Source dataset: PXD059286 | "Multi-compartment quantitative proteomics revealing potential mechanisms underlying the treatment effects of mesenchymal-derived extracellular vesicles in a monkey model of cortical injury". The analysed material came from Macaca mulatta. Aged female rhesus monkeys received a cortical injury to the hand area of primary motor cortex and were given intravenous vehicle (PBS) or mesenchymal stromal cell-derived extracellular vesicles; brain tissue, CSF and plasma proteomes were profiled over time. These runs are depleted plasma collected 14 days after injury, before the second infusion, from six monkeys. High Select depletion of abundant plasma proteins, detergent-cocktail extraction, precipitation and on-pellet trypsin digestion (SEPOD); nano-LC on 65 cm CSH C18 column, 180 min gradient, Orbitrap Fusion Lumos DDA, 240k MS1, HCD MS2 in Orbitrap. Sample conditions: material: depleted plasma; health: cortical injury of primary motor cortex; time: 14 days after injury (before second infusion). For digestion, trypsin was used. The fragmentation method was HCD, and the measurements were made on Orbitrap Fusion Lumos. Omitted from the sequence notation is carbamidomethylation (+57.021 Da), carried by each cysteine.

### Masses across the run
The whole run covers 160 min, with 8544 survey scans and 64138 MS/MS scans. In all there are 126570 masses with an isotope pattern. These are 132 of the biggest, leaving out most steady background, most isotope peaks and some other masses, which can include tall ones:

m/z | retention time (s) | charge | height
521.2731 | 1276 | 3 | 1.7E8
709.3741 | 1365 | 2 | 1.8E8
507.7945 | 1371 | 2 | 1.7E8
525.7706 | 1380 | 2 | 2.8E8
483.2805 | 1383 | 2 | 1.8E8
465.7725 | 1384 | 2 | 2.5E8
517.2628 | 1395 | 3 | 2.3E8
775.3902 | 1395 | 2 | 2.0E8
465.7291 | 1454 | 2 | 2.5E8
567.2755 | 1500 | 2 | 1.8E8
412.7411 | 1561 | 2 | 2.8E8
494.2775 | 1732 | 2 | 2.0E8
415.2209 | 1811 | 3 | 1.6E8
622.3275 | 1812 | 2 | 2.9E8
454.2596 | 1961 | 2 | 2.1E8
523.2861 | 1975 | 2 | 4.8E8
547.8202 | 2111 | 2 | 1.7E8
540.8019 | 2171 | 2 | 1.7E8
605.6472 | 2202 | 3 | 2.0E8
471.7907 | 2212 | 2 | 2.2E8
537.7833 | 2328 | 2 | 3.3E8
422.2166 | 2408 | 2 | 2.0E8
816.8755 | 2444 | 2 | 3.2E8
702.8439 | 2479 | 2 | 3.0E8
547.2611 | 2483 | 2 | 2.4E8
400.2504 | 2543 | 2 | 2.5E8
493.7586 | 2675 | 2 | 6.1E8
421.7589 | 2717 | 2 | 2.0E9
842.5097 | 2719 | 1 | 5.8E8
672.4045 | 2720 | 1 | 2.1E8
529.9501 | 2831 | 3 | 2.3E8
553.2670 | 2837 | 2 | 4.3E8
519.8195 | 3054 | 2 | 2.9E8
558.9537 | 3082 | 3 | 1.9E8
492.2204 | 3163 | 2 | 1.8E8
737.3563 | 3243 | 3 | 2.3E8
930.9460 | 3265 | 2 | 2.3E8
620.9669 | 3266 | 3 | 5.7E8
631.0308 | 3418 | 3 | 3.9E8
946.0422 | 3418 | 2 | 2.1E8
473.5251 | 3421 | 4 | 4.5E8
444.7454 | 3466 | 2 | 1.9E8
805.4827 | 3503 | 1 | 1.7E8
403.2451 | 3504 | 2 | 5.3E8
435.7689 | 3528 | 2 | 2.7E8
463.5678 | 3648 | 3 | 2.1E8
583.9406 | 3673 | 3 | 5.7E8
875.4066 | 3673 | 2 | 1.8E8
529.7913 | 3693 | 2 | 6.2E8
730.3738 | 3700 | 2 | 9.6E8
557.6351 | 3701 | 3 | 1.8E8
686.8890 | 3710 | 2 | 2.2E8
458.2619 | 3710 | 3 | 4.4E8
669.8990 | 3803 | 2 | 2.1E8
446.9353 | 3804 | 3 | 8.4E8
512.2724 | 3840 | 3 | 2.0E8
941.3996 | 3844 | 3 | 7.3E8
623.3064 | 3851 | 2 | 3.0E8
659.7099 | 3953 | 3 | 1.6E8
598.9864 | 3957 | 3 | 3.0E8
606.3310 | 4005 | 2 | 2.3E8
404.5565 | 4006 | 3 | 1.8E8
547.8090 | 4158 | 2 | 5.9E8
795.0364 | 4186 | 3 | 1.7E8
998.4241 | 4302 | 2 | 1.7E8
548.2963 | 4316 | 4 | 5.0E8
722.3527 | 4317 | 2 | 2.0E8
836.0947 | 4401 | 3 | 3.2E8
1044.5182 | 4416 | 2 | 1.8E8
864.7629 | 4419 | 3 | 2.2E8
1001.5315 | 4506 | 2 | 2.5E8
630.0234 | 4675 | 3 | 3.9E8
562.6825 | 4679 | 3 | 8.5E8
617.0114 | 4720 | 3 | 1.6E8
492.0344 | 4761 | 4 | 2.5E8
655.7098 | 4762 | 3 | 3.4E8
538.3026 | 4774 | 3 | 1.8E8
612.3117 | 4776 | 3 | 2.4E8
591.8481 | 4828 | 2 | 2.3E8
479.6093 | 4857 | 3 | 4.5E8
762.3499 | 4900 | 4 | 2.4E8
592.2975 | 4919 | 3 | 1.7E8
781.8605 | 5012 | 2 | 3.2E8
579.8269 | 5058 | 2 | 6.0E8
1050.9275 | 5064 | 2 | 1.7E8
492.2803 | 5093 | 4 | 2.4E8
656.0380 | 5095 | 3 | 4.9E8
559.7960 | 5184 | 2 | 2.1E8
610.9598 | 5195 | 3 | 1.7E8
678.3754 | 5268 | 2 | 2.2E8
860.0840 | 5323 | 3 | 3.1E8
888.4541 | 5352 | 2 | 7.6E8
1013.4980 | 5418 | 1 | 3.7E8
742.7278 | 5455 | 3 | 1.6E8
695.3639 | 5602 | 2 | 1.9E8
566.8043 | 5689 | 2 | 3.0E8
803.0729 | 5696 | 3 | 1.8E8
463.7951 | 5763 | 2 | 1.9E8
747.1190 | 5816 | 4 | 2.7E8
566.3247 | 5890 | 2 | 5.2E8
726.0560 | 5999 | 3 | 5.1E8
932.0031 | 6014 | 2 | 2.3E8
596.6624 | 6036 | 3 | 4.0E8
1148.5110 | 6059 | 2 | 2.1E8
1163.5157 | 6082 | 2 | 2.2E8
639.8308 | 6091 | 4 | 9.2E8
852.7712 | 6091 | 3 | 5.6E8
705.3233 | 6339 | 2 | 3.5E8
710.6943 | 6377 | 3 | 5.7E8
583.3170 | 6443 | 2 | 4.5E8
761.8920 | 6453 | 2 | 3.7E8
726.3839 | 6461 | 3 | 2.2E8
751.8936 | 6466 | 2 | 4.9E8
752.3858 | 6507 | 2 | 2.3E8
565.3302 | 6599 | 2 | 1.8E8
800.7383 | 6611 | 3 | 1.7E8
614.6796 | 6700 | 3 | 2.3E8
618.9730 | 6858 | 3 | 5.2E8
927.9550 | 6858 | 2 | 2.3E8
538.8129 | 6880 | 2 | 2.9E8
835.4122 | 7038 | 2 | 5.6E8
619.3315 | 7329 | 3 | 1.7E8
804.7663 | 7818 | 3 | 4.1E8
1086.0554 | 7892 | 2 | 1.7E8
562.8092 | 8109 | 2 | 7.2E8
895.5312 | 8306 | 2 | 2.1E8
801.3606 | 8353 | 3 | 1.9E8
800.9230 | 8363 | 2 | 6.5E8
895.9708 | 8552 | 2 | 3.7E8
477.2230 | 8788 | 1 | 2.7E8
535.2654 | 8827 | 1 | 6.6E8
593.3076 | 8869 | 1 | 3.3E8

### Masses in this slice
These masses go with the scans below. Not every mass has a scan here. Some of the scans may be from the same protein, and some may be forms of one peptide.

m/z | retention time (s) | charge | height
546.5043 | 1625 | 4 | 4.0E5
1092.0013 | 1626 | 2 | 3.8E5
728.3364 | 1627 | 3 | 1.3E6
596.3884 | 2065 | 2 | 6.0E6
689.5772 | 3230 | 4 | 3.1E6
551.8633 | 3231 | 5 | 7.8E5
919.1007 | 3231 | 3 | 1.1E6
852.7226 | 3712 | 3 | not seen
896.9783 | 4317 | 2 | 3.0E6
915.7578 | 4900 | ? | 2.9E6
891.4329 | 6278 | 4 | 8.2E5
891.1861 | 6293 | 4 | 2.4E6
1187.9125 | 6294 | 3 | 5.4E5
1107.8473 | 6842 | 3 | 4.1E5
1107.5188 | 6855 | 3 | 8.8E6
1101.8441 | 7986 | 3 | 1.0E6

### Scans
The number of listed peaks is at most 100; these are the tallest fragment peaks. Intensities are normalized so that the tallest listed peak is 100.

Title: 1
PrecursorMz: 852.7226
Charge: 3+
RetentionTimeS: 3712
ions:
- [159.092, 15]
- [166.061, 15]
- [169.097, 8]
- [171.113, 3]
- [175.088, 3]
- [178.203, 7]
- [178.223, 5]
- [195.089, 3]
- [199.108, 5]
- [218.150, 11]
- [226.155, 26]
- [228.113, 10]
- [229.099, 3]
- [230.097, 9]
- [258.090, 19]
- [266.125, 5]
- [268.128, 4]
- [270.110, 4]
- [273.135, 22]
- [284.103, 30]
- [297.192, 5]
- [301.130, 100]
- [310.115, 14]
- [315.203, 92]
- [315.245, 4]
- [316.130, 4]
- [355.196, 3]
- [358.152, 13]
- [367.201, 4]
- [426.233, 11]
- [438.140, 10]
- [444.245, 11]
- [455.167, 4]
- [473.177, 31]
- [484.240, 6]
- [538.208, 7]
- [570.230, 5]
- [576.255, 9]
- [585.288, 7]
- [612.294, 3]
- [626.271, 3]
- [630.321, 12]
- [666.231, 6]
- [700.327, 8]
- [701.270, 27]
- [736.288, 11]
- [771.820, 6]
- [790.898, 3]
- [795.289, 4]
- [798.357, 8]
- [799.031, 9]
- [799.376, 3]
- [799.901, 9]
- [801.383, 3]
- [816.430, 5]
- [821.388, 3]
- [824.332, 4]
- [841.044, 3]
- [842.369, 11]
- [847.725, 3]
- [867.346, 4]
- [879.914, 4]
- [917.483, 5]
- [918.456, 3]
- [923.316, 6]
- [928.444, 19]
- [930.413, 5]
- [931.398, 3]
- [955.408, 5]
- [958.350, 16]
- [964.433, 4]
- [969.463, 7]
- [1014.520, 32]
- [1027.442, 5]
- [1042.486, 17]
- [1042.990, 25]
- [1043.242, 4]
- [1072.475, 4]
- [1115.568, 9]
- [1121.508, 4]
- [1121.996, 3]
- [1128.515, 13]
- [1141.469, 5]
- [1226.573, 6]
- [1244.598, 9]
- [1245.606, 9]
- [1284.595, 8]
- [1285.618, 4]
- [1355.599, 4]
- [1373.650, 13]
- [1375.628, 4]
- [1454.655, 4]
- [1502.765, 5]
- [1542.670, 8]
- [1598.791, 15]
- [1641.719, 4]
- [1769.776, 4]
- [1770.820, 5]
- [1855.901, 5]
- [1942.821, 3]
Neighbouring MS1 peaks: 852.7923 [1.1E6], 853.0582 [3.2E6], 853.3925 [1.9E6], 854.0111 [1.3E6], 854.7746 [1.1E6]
Labelled peaks: 218.150: y2 +AK, 315.203: y3 +P, 444.245: y4 +E, 630.321: y5 +W, 816.430: y7 +SV, 917.483: y8 +T, 1014.520: y9 +P, 1115.568: y10 +T, 1244.598: y11 +E, 1373.650: y12 +E, 1598.791: y14 +PK, 799.901: y14^2+, 879.914: y15^2+ +C, 1855.901: y16 +P, 928.444: y16^2+, 1042.486: y18^2+ +PM, 1128.515: y20^2+ +GD, 301.130: b2 +YH, 358.152: b3 +G, 473.177: b4 +D, 570.230: b5 +P, 701.270: b6 +M, 958.350: b8 +PC, 771.820: b13^2+, 297.192: y3-H2O, 426.233: y4-H2O, 790.898: y14-H2O^2+, 455.167: b4-H2O, 955.408: b17-NH3^2+, 273.135: a2, 169.097: int PA, 171.113: int TP-CO, 195.089: int HG, 199.108: int TP, 226.155: int PK, 229.099: int PM, 230.097: int PC-CO, 258.090: int PC, 270.110: int GDP, 310.115: int HGD, 316.130: int WE, 355.196: int PKE, 484.240: int PKEE, 585.288: int PKEET, 700.327: int PTSVWE, 159.092: immonium W, 1042.990: y18^2+ iso1, 1245.606: y11 iso1
Call: YHGDPMPCPKEETPTSVWEPAK [99%]
Source protein: Complement C1s subcomponent (C1S, H9FZ52)

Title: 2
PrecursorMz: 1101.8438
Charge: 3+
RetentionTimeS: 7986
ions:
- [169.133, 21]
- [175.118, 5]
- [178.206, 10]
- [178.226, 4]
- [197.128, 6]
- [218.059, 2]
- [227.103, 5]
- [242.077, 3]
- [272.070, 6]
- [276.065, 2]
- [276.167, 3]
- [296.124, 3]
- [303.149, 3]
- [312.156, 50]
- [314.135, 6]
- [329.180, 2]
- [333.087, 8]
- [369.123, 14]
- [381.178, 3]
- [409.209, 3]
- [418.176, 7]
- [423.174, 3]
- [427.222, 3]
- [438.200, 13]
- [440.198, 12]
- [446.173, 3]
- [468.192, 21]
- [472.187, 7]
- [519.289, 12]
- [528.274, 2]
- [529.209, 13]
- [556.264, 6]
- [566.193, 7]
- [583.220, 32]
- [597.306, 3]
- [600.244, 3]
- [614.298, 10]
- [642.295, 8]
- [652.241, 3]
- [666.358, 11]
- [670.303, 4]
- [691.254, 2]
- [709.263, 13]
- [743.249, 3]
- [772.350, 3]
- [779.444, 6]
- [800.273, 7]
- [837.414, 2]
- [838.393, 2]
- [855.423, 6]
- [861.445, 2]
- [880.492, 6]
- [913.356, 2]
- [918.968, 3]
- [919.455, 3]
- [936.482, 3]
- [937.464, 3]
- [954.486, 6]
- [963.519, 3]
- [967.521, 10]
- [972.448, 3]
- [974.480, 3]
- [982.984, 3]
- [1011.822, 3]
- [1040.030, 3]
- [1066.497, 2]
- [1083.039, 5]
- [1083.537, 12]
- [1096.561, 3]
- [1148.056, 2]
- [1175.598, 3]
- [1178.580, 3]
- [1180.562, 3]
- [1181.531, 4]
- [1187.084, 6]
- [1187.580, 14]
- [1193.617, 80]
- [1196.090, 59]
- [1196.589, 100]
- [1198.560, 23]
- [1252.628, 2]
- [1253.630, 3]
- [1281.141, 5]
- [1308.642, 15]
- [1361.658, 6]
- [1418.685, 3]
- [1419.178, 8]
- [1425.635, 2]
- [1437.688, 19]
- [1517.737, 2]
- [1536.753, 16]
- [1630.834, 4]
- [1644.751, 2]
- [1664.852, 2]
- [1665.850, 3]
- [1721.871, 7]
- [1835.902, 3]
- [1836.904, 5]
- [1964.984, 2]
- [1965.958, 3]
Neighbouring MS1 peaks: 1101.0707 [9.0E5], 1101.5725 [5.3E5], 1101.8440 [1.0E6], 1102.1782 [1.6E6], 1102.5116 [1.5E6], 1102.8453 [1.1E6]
Labelled peaks: 175.118: y1 +R, 276.167: y2 +T, 519.289: y5 +GSV, 666.358: y6 +F, 779.444: y7 +L, 880.492: y8 +T, 967.521: y9 +S, 1096.561: y10 +E, 1193.617: y11 +P, 597.306: y11^2+, 1308.642: y12 +D, 1437.688: y13 +E, 1536.753: y14 +V, 1664.852: y15 +K, 1721.871: y16 +G, 861.445: y16^2+, 1835.902: y17 +N, 982.984: y18^2+ +E, 1083.039: y20^2+ +SI, 1196.090: y22^2+ +PE, 1252.628: y23^2+ +I, 1281.141: y24^2+ +G, 1418.685: y26^2+ +DC, 272.070: b2 +CQ[Ammonia-loss], 369.123: b3 +P, 468.192: b4 +V, 583.220: b5 +D, 743.249: b6 +C, 800.273: b7 +G, 913.356: b8 +I, 1175.598: y11-H2O, 974.480: y18-NH3^2+, 1187.084: y22-H2O^2+, 1187.580: y22-NH3^2+, 566.193: b5-NH3, 440.198: a4, 169.133: int PV-CO, 197.128: int PV, 218.059: int CG, 227.103: int PE, 276.065: int DC, 296.124: int PES-H2O, 312.156: int PVD, 314.135: int PES, 333.087: int DCG, 427.222: int IPES, 446.173: int DCGI, 472.187: int PVDC, 529.209: int PVDCG, 556.264: int PESIE, 642.295: int PVDCGI, 670.303: int PESIEN, 1083.537: y20^2+ iso1, 1196.589: y22^2+ iso1, 1419.178: y26^2+ iso1, 1665.850: y15 iso1, 1836.904: y17 iso1
Call: CQ[Ammonia-loss]PVDCGIPESIENGKVEDPESTLFGSVTR [75%]
Source protein: Complement C1s subcomponent (C1S, H9FZ52), if the peptide is right

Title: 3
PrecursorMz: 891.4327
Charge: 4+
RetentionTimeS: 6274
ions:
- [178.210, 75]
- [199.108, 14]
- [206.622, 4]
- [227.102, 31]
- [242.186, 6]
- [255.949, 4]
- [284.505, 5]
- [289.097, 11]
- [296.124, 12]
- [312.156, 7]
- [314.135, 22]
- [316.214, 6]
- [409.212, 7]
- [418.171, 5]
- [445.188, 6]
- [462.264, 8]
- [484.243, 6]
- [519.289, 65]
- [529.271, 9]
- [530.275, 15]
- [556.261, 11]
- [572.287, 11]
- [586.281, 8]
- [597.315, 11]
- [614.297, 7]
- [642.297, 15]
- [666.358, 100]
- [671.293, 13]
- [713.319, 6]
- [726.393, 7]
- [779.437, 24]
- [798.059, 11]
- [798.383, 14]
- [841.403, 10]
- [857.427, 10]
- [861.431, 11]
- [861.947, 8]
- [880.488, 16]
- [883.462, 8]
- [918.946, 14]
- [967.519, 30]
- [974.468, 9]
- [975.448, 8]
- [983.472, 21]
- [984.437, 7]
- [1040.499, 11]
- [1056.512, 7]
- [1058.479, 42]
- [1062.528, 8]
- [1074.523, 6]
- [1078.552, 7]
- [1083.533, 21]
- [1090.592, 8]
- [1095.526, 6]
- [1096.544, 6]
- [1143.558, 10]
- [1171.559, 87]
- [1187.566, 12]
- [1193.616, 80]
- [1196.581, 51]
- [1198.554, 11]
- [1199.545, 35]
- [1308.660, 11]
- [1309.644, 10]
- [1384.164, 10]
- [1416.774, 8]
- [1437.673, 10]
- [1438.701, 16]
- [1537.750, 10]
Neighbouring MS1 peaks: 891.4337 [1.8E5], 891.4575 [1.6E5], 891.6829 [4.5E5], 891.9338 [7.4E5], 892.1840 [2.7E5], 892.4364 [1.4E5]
Labelled peaks: 462.264: y4, 519.289: y5 +G, 666.358: y6 +F, 779.437: y7 +L, 880.488: y8 +T, 967.519: y9 +S, 1096.544: y10 +E, 1193.616: y11 +P, 597.315: y11^2+, 1308.660: y12 +D, 1437.673: y13 +E, 861.431: y16^2+ +GKV, 918.946: y17^2+ +N[Deamidated], 983.472: y18^2+ +E, 1083.533: y20^2+ +SI, 1196.581: y22^2+ +PE, 798.059: y22^3+, 242.186: b2 +LK, 530.275: b4 +CQ, 726.393: b6 +PV, 1058.479: b9 +DCG, 1171.559: b10 +I, 586.281: b10^2+, 1078.552: y10-H2O, 974.468: y18-H2O^2+, 1074.523: y20-H2O^2+, 1187.566: y22-H2O^2+, 984.437: b8-NH3, 1143.558: a10, 199.108: int PE-CO, 227.102: int PE, 289.097: int CQ, 296.124: int PES-H2O, 312.156: int PVD, 314.135: int PES, 556.261: int PESIE
Call: LKCQPVDCGIPESIEN[Deamidated]GKVEDPESTLFGSVTR [95%]
Source protein: Complement C1s subcomponent (C1S, H9FZ52)

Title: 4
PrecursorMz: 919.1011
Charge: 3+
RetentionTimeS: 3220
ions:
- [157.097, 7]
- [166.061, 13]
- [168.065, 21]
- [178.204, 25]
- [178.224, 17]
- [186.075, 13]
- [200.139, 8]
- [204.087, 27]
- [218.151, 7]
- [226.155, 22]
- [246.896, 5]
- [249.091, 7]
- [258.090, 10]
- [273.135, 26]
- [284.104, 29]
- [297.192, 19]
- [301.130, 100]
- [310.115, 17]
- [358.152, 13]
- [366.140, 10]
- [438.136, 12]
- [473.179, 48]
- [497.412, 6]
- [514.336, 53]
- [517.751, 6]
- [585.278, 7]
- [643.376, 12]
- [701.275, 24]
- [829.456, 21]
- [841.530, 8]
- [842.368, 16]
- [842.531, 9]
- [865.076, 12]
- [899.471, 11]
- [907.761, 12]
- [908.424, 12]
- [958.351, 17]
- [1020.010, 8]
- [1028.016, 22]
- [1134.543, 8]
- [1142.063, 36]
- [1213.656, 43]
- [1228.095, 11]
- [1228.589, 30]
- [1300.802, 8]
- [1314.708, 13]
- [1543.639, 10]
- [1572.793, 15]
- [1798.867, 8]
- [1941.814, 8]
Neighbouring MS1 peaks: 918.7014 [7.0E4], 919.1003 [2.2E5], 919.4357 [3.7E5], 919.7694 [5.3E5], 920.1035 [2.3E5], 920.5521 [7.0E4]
Against scan 1, this peptide measures about 199.14 Da heavier. Recurring here: that scan's b2, b3, b4, b6, b8 and y2. Moved by the same mass: that scan's y3 to 514.336 (y5 here), y4 to 643.376 (y6 here), y5 to 829.456 (y7 here), y9 to 1213.656 (y11 here), y10 to 1314.708 (y12 here).
Labelled peaks: 218.151: y2 +AK, 514.336: y5 +PAK, 643.376: y6 +E, 829.456: y7 +W, 1213.656: y11, 1314.708: y12 +T, 1572.793: y14 +EE, 899.471: y16^2+ +PK, 1028.016: y18^2+ +PC, 1142.063: y20^2+ +PM, 1228.095: y22^2+ +GD, 301.130: b2 +YH, 358.152: b3 +G, 473.179: b4 +D, 701.275: b6 +PM, 958.351: b8 +PC, 200.139: y2-H2O, 273.135: a2, 226.155: int PK, 258.090: int PC, 297.192: int PAK, 310.115: int HGD, 1228.589: y22^2+ iso1
Call: YHGDPMPCPKEETPTSVWEPAKAK [99%]
Source protein: Complement C1s subcomponent (C1S, H9FZ52)

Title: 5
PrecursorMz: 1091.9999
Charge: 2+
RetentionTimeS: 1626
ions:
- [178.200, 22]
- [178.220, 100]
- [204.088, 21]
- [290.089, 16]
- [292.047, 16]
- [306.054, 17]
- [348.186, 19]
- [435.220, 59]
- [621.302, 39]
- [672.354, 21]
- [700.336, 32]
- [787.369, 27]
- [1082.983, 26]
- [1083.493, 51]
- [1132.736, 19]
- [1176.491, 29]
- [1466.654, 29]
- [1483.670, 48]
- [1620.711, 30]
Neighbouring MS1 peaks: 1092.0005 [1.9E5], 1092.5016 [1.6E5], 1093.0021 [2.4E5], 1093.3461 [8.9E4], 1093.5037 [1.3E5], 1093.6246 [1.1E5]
Labelled peaks: 348.186: y3 +NSK, 435.220: y4 +S, 621.302: y5 +W, 1483.670: y13, 1620.711: y14 +H, 700.336: b7, 787.369: b8 +S, 1176.491: b11 +TCQ, 1466.654: y13-NH3, 1082.983: precursor-H2O^2+, 1083.493: precursor-NH3^2+
Call: VGATSFHSTCQSNGKWSNSK [90%]
Source protein: Complement C1s subcomponent (C1S, H9FZ52)

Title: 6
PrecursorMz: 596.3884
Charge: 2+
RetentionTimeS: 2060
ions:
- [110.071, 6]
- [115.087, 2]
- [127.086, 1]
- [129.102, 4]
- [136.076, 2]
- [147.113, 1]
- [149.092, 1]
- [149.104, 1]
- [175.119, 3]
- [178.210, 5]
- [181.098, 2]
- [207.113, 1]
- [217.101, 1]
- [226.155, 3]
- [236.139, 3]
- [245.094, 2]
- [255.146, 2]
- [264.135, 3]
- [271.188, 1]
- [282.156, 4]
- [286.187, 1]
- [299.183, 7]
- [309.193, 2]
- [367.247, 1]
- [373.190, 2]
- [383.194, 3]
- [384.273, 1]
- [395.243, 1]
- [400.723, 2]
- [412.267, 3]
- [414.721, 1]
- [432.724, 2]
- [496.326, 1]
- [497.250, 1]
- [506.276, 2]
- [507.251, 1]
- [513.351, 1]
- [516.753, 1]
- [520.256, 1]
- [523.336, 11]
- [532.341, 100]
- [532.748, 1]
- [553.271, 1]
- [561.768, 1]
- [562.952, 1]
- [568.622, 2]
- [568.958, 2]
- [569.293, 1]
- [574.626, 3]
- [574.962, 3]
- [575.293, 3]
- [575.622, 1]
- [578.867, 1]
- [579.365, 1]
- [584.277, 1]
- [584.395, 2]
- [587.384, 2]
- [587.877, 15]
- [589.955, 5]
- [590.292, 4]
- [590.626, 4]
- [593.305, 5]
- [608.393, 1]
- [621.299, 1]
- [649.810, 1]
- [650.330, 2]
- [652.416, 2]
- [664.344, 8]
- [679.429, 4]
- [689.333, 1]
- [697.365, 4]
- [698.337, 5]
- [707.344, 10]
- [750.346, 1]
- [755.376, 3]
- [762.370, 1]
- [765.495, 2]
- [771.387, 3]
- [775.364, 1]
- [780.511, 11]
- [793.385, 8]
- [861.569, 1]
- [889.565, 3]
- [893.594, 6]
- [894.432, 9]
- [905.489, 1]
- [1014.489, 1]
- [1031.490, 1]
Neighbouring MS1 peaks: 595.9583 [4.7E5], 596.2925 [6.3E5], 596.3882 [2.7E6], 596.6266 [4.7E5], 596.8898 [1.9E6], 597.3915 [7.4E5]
Labelled peaks: 147.113: y1 +K, 513.351: y4 +PLR, 584.395: y5 +A, 780.511: y7 +PV, 893.594: y8 +L, 299.183: b3 +AAR, 412.267: b4 +L, 608.393: b6 +PV, 679.429: b7 +A, 889.565: b9 +PL, 523.336: b10^2+ +R, 129.102: y1-H2O, 286.187: y2-NH3, 496.326: y4-NH3, 282.156: b3-NH3, 395.243: b4-NH3, 115.087: a2, 271.188: a3, 384.273: a4, 861.569: a9, 587.384: precursor-H2O^2+, 587.877: precursor-NH3^2+, 367.247: int RLP
Call: AARLPVAPLRK [99%]
Source protein: a variant or close relative of Complement C1s subcomponent (C1S, H9FZ52)
Probable second peptide in the scan: M[Oxidation]PKPGLDHTEASFSPR (3+, m/z 595.96): 175.119: y1, 245.094: b2, 373.190: b3, 506.276: y4, 593.305: y5, 664.344: y6, 755.376: b7, 793.385: y7, 894.432: y8, 1031.490: y9

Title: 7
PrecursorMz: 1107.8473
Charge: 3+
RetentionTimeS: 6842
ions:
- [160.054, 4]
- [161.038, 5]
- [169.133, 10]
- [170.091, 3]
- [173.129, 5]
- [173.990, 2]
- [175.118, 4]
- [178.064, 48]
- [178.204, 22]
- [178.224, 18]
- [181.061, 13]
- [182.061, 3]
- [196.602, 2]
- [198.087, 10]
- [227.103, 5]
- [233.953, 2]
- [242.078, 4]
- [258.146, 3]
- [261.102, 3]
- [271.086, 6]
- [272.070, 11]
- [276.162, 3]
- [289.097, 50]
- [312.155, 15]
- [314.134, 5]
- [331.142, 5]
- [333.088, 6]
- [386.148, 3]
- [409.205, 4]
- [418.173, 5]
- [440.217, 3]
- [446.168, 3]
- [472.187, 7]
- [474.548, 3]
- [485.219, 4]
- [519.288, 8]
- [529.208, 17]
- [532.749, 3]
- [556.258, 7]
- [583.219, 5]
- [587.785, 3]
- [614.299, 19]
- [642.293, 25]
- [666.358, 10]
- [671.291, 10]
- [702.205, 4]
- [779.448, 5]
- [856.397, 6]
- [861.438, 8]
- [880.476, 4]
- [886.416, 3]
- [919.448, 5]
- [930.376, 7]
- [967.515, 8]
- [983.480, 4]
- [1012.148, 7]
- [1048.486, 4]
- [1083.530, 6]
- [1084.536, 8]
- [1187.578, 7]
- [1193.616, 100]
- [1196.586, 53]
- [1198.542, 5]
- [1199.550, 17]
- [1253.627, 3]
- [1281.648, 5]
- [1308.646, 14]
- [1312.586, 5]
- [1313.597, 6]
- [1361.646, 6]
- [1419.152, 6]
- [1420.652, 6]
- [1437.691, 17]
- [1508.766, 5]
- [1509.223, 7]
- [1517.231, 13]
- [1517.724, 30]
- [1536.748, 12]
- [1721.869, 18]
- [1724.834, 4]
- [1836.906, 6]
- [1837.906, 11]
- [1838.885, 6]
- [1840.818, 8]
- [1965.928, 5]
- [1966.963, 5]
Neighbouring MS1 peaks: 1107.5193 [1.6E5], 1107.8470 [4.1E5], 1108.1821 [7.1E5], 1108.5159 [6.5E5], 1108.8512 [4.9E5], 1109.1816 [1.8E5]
Compared with scan 3, this peptide measures about 241.18 Da lighter. Recurring here: that scan's y9, y11, y12, y13, y16^2+, y18^2+, y20^2+ and y22^2+. Shifted by that mass: that scan's b4 to 289.097 (b2 here), b6 to 485.219 (b4 here), b10 to 930.376 (b8 here).
Labelled peaks: 175.118: y1 +R, 276.162: y2 +T, 519.288: y5 +GSV, 666.358: y6 +F, 779.448: y7 +L, 880.476: y8 +T, 967.515: y9 +S, 1193.616: y11 +PE, 1308.646: y12 +D, 1437.691: y13 +E, 1536.748: y14 +V, 1721.869: y16 +GK, 861.438: y16^2+, 1836.906: y17 +N[Deamidated], 1965.928: y18 +E, 983.480: y18^2+, 1083.530: y20^2+ +SI, 1196.586: y22^2+ +PE, 1281.648: y24^2+ +GI, 1361.646: y25^2+ +C, 1419.152: y26^2+ +D, 1517.231: y28^2+ +PV, 289.097: b2 +CQ, 386.148: b3 +P, 485.219: b4 +V, 930.376: b8, 1420.652: y13-NH3, 1187.578: y22-H2O^2+, 271.086: b2-H2O, 272.070: b2-NH3, 583.219: b5-NH3, 261.102: a2, 227.103: int PE, 312.155: int PVD, 314.134: int PES, 331.142: int CGI, 333.088: int DCG, 440.217: int QPVD, 446.168: int DCGI, 472.187: int PVDC, 529.208: int PVDCG, 556.258: int PESIE, 642.293: int PVDCGI, 671.291: int PESIEN[Deamidated], 1517.724: y28^2+ iso1, 1837.906: y17 iso1
Call: CQPVDCGIPESIEN[Deamidated]GKVEDPESTLFGSVTR [99%]
Source protein: Complement C1s subcomponent (C1S, H9FZ52)

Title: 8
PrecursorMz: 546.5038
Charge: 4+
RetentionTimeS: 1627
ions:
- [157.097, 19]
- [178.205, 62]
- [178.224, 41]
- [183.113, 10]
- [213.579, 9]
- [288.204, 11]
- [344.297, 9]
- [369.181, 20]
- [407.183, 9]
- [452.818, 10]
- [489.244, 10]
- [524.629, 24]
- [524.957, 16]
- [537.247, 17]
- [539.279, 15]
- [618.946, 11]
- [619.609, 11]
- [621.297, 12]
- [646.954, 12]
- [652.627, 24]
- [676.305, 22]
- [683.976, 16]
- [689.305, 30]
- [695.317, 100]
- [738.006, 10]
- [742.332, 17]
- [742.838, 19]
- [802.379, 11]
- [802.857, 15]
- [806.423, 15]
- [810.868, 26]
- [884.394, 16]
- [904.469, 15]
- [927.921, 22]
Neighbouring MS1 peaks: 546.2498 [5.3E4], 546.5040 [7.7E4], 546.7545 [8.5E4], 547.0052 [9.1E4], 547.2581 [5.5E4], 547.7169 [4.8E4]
Labelled peaks: 621.297: y5, 806.423: y7 +GK, 742.332: y13^2+, 810.868: y14^2+ +H, 884.394: y15^2+ +F, 927.921: y16^2+ +S, 618.946: y16^3+, 652.627: y17^3+ +T, 676.305: y18^3+ +A, 695.317: y19^3+ +G, 157.097: b2 +VG, 689.305: b13^2+, 742.838: y13^2+ iso1
Call: VGATSFHSTCQSNGKWSNSK [90%]
Source protein: Complement C1s subcomponent (C1S, H9FZ52)

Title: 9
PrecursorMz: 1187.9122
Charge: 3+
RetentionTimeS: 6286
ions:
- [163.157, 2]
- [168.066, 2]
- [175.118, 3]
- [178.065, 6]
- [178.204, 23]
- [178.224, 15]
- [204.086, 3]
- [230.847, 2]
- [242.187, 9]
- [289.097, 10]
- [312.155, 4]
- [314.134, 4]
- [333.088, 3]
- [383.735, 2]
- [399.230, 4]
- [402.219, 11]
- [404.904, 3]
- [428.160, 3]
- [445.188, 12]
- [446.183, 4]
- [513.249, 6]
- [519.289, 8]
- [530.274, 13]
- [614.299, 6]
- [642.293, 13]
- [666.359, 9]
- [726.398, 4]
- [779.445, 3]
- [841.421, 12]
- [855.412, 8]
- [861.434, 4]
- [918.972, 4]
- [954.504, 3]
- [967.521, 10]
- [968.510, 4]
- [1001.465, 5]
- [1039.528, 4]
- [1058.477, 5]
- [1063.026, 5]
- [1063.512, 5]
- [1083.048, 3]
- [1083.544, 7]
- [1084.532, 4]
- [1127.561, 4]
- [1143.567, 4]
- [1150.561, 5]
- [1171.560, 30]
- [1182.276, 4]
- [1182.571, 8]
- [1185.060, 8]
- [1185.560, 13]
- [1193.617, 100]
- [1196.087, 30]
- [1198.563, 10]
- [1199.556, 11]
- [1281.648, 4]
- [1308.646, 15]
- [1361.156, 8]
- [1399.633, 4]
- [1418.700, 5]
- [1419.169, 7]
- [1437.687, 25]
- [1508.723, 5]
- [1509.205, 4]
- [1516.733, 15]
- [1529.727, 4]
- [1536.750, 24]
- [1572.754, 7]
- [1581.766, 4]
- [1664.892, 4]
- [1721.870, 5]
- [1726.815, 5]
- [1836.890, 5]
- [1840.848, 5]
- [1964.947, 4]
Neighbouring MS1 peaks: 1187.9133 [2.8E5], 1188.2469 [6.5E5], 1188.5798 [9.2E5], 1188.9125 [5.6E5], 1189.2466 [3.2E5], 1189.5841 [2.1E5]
Against scan 3, the neutral mass is about 0.99 Da lighter. Shared peaks include scan 3's y5, y6, y7, y9, y11, y12, y13 and y16^2+. Shifted by that mass, divided by the ion's charge: scan 3's y20^2+ to 1083.048, y22^2+ to 1196.087.
Labelled peaks: 175.118: y1 +R, 519.289: y5, 666.359: y6 +F, 779.445: y7 +L, 967.521: y9 +ST, 1193.617: y11 +PE, 1308.646: y12 +D, 1437.687: y13 +E, 1536.750: y14 +V, 1721.870: y16 +GK, 861.434: y16^2+, 1964.947: y18 +EN, 1039.528: y19^2+ +I, 1083.048: y20^2+ +S, 1196.087: y22^2+ +PE, 1361.156: y25^2+ +CGI, 1516.733: y28^2+ +PVD, 242.187: b2 +LK, 402.219: b3 +C, 530.274: b4 +Q, 726.398: b6 +PV, 841.421: b7 +D, 1001.465: b8 +C, 1058.477: b9 +G, 1171.560: b10 +I, 1726.815: b15, 1840.848: b16 +N, 1063.026: b19^2+ +GKV, 1185.060: b21^2+ +ED, 513.249: b4-NH3, 1143.567: a10, 289.097: int CQ, 312.155: int PVD, 314.134: int PES, 333.088: int DCG, 642.293: int PVDCGI, 1083.544: y20^2+ iso1, 1185.560: b21^2+ iso1
Call: LKCQPVDCGIPESIENGKVEDPESTLFGSVTR [99%]
Source protein: Complement C1s subcomponent (C1S, H9FZ52)

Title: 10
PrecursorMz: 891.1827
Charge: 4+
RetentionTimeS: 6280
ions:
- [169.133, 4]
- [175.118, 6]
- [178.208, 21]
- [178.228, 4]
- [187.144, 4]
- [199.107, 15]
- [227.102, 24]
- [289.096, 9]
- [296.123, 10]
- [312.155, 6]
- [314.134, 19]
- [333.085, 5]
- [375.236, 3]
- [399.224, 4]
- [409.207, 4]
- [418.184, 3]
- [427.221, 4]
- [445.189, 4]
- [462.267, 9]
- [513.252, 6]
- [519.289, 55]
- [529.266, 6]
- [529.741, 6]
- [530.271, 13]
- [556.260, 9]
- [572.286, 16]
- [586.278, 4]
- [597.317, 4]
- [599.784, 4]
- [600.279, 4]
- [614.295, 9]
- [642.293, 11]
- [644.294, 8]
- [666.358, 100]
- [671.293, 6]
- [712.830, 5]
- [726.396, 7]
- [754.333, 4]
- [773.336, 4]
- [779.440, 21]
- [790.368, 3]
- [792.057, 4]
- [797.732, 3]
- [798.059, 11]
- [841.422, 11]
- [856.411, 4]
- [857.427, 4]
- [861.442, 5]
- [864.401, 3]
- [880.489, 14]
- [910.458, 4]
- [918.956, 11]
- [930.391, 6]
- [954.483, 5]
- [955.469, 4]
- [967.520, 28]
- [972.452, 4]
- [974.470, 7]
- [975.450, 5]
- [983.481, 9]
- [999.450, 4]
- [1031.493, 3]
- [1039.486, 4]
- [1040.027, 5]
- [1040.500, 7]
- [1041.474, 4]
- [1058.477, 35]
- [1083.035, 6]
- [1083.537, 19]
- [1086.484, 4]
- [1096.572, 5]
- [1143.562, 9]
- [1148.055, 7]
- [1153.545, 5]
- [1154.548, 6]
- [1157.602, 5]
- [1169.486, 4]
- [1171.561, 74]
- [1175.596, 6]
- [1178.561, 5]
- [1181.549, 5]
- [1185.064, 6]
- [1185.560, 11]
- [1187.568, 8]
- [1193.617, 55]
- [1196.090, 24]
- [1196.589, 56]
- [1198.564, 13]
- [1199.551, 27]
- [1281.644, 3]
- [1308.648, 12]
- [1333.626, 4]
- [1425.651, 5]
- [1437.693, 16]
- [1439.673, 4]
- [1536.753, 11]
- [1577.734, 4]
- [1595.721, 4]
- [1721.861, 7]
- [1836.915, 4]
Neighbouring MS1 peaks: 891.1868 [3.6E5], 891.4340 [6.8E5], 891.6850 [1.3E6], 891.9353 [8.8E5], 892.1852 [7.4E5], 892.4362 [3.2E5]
The same neutral mass as scan 9, at another charge and at about the same time. The peaks in common include scan 9's y11, y12, y13, y14, y16, y16^2+, y20^2+ and y22^2+.
Labelled peaks: 175.118: y1 +R, 375.236: y3 +VT, 462.267: y4 +S, 519.289: y5 +G, 666.358: y6 +F, 779.440: y7 +L, 880.489: y8 +T, 967.520: y9 +S, 1096.572: y10 +E, 1193.617: y11 +P, 597.317: y11^2+, 1308.648: y12 +D, 1437.693: y13 +E, 1536.753: y14 +V, 1721.861: y16 +GK, 861.442: y16^2+, 1083.035: y20^2+, 1196.090: y22^2+ +PE, 797.732: y22^3+, 530.271: b4, 726.396: b6 +PV, 841.422: b7 +D, 1058.477: b9 +CG, 529.741: b9^2+, 1171.561: b10 +I, 586.278: b10^2+, 1185.064: b21^2+, 790.368: b21^3+, 1175.596: y11-H2O, 974.470: y18-NH3^2+, 1187.568: y22-NH3^2+, 513.252: b4-NH3, 1153.545: b10-H2O, 1154.548: b10-NH3, 1439.673: b26-H2O^2+, 1143.562: a10, 199.107: int PE-CO, 227.102: int PE, 289.096: int CQ, 296.123: int PES-H2O, 312.155: int PVD, 314.134: int PES, 333.085: int DCG, 427.221: int IPES, 556.260: int PESIE, 642.293: int PVDCGI, 1185.560: b21^2+ iso1, 1196.589: y22^2+ iso1
Call: LKCQPVDCGIPESIENGKVEDPESTLFGSVTR [99%]
Source protein: Complement C1s subcomponent (C1S, H9FZ52)

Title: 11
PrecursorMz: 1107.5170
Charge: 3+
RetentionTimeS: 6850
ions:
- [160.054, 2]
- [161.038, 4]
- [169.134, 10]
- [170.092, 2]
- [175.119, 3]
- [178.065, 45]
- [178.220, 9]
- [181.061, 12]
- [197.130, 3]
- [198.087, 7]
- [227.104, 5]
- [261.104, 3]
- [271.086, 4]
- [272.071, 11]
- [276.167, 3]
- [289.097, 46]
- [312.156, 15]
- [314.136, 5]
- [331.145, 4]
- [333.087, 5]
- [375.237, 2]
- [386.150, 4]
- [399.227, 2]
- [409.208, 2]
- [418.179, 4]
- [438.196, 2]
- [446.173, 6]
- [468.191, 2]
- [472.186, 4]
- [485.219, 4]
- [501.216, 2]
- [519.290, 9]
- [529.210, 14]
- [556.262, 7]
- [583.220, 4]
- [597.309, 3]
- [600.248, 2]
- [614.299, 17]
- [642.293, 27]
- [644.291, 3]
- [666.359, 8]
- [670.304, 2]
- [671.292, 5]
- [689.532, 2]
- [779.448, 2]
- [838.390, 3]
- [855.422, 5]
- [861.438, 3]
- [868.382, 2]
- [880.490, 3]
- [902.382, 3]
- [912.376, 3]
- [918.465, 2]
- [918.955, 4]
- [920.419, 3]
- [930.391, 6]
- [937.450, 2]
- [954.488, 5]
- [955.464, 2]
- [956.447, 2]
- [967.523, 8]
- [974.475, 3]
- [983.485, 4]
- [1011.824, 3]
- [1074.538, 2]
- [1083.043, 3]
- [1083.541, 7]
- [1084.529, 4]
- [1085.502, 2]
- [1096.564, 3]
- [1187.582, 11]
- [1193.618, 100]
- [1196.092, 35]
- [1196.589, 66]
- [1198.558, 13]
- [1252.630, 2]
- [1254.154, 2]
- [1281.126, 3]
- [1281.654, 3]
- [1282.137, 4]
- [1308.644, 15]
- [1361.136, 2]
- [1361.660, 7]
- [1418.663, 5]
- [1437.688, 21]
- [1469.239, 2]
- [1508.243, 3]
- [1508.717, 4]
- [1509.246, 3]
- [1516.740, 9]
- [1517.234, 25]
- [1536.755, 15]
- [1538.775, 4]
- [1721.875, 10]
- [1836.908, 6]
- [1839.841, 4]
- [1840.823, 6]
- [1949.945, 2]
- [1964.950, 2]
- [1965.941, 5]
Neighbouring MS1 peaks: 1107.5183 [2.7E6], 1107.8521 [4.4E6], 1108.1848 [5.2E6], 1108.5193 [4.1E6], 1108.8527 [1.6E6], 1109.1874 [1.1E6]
Relative to scan 7, this peptide measures about 0.99 Da lighter. The peaks in common include that scan's y8, y9, y11, y12, y13, y14, y16 and y16^2+. Moved by the same mass, divided by the ion's charge: scan 7's y18 to 1964.950, y20^2+ to 1083.043, y22^2+ to 1196.092, y26^2+ to 1418.663, y28^2+ to 1516.740.
Labelled peaks: 175.119: y1 +R, 276.167: y2 +T, 375.237: y3 +V, 519.290: y5 +GS, 666.359: y6 +F, 779.448: y7 +L, 880.490: y8 +T, 967.523: y9 +S, 1096.564: y10 +E, 1193.618: y11 +P, 597.309: y11^2+, 1308.644: y12 +D, 1437.688: y13 +E, 1536.755: y14 +V, 1721.875: y16 +GK, 861.438: y16^2+, 918.465: y17^2+ +N, 1964.950: y18 +E, 1083.043: y20^2+ +SI, 1196.092: y22^2+ +PE, 1252.630: y23^2+ +I, 1418.663: y26^2+ +DCG, 1516.740: y28^2+ +PV, 289.097: b2 +CQ, 386.150: b3 +P, 485.219: b4 +V, 600.248: b5 +D, 930.391: b8 +CGI, 974.475: y18-NH3^2+, 1074.538: y20-NH3^2+, 1187.582: y22-NH3^2+, 271.086: b2-H2O, 272.071: b2-NH3, 468.191: b4-NH3, 583.220: b5-NH3, 912.376: b8-H2O, 261.104: a2, 902.382: a8, 169.134: int PV-CO, 197.130: int PV, 227.104: int PE, 312.156: int PVD, 314.136: int PES, 331.145: int CGI, 333.087: int DCG, 446.173: int DCGI, 472.186: int PVDC, 529.210: int PVDCG, 556.262: int PESIE, 642.293: int PVDCGI, 670.304: int PESIEN, 1196.589: y22^2+ iso1, 1517.234: y28^2+ iso1, 1965.941: y18 iso1
Call: CQPVDCGIPESIENGKVEDPESTLFGSVTR [99%]
Source protein: Complement C1s subcomponent (C1S, H9FZ52)

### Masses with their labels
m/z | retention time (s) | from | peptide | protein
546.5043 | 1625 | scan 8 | VGATSFHSTCQSNGKWSNSK | C1S
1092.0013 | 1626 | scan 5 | VGATSFHSTCQSNGKWSNSK | C1S
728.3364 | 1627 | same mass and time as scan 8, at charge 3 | VGATSFHSTCQSNGKWSNSK | C1S
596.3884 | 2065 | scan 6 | AARLPVAPLRK | a variant or close relative of C1S
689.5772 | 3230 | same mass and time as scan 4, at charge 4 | YHGDPMPCPKEETPTSVWEPAKAK | C1S
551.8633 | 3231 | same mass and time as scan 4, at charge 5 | YHGDPMPCPKEETPTSVWEPAKAK | C1S
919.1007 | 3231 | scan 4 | YHGDPMPCPKEETPTSVWEPAKAK | C1S
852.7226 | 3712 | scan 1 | YHGDPMPCPKEETPTSVWEPAK | C1S
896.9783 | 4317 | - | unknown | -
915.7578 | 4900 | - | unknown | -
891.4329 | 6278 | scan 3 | LKCQPVDCGIPESIEN[Deamidated]GKVEDPESTLFGSVTR | C1S
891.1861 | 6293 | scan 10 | LKCQPVDCGIPESIENGKVEDPESTLFGSVTR | C1S
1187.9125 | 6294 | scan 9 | LKCQPVDCGIPESIENGKVEDPESTLFGSVTR | C1S
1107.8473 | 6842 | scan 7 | CQPVDCGIPESIEN[Deamidated]GKVEDPESTLFGSVTR | C1S
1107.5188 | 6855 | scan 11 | CQPVDCGIPESIENGKVEDPESTLFGSVTR | C1S
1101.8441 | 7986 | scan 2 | CQ[Ammonia-loss]PVDCGIPESIENGKVEDPESTLFGSVTR (uncertain) | C1S, if the peptide is right

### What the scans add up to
- Scans 1, 3, 4, 5, 6, 7, 8, 9, 10 and 11: 6 peptides of Complement C1s subcomponent (C1S, H9FZ52) or of its close relatives. Scan 2 may belong here too.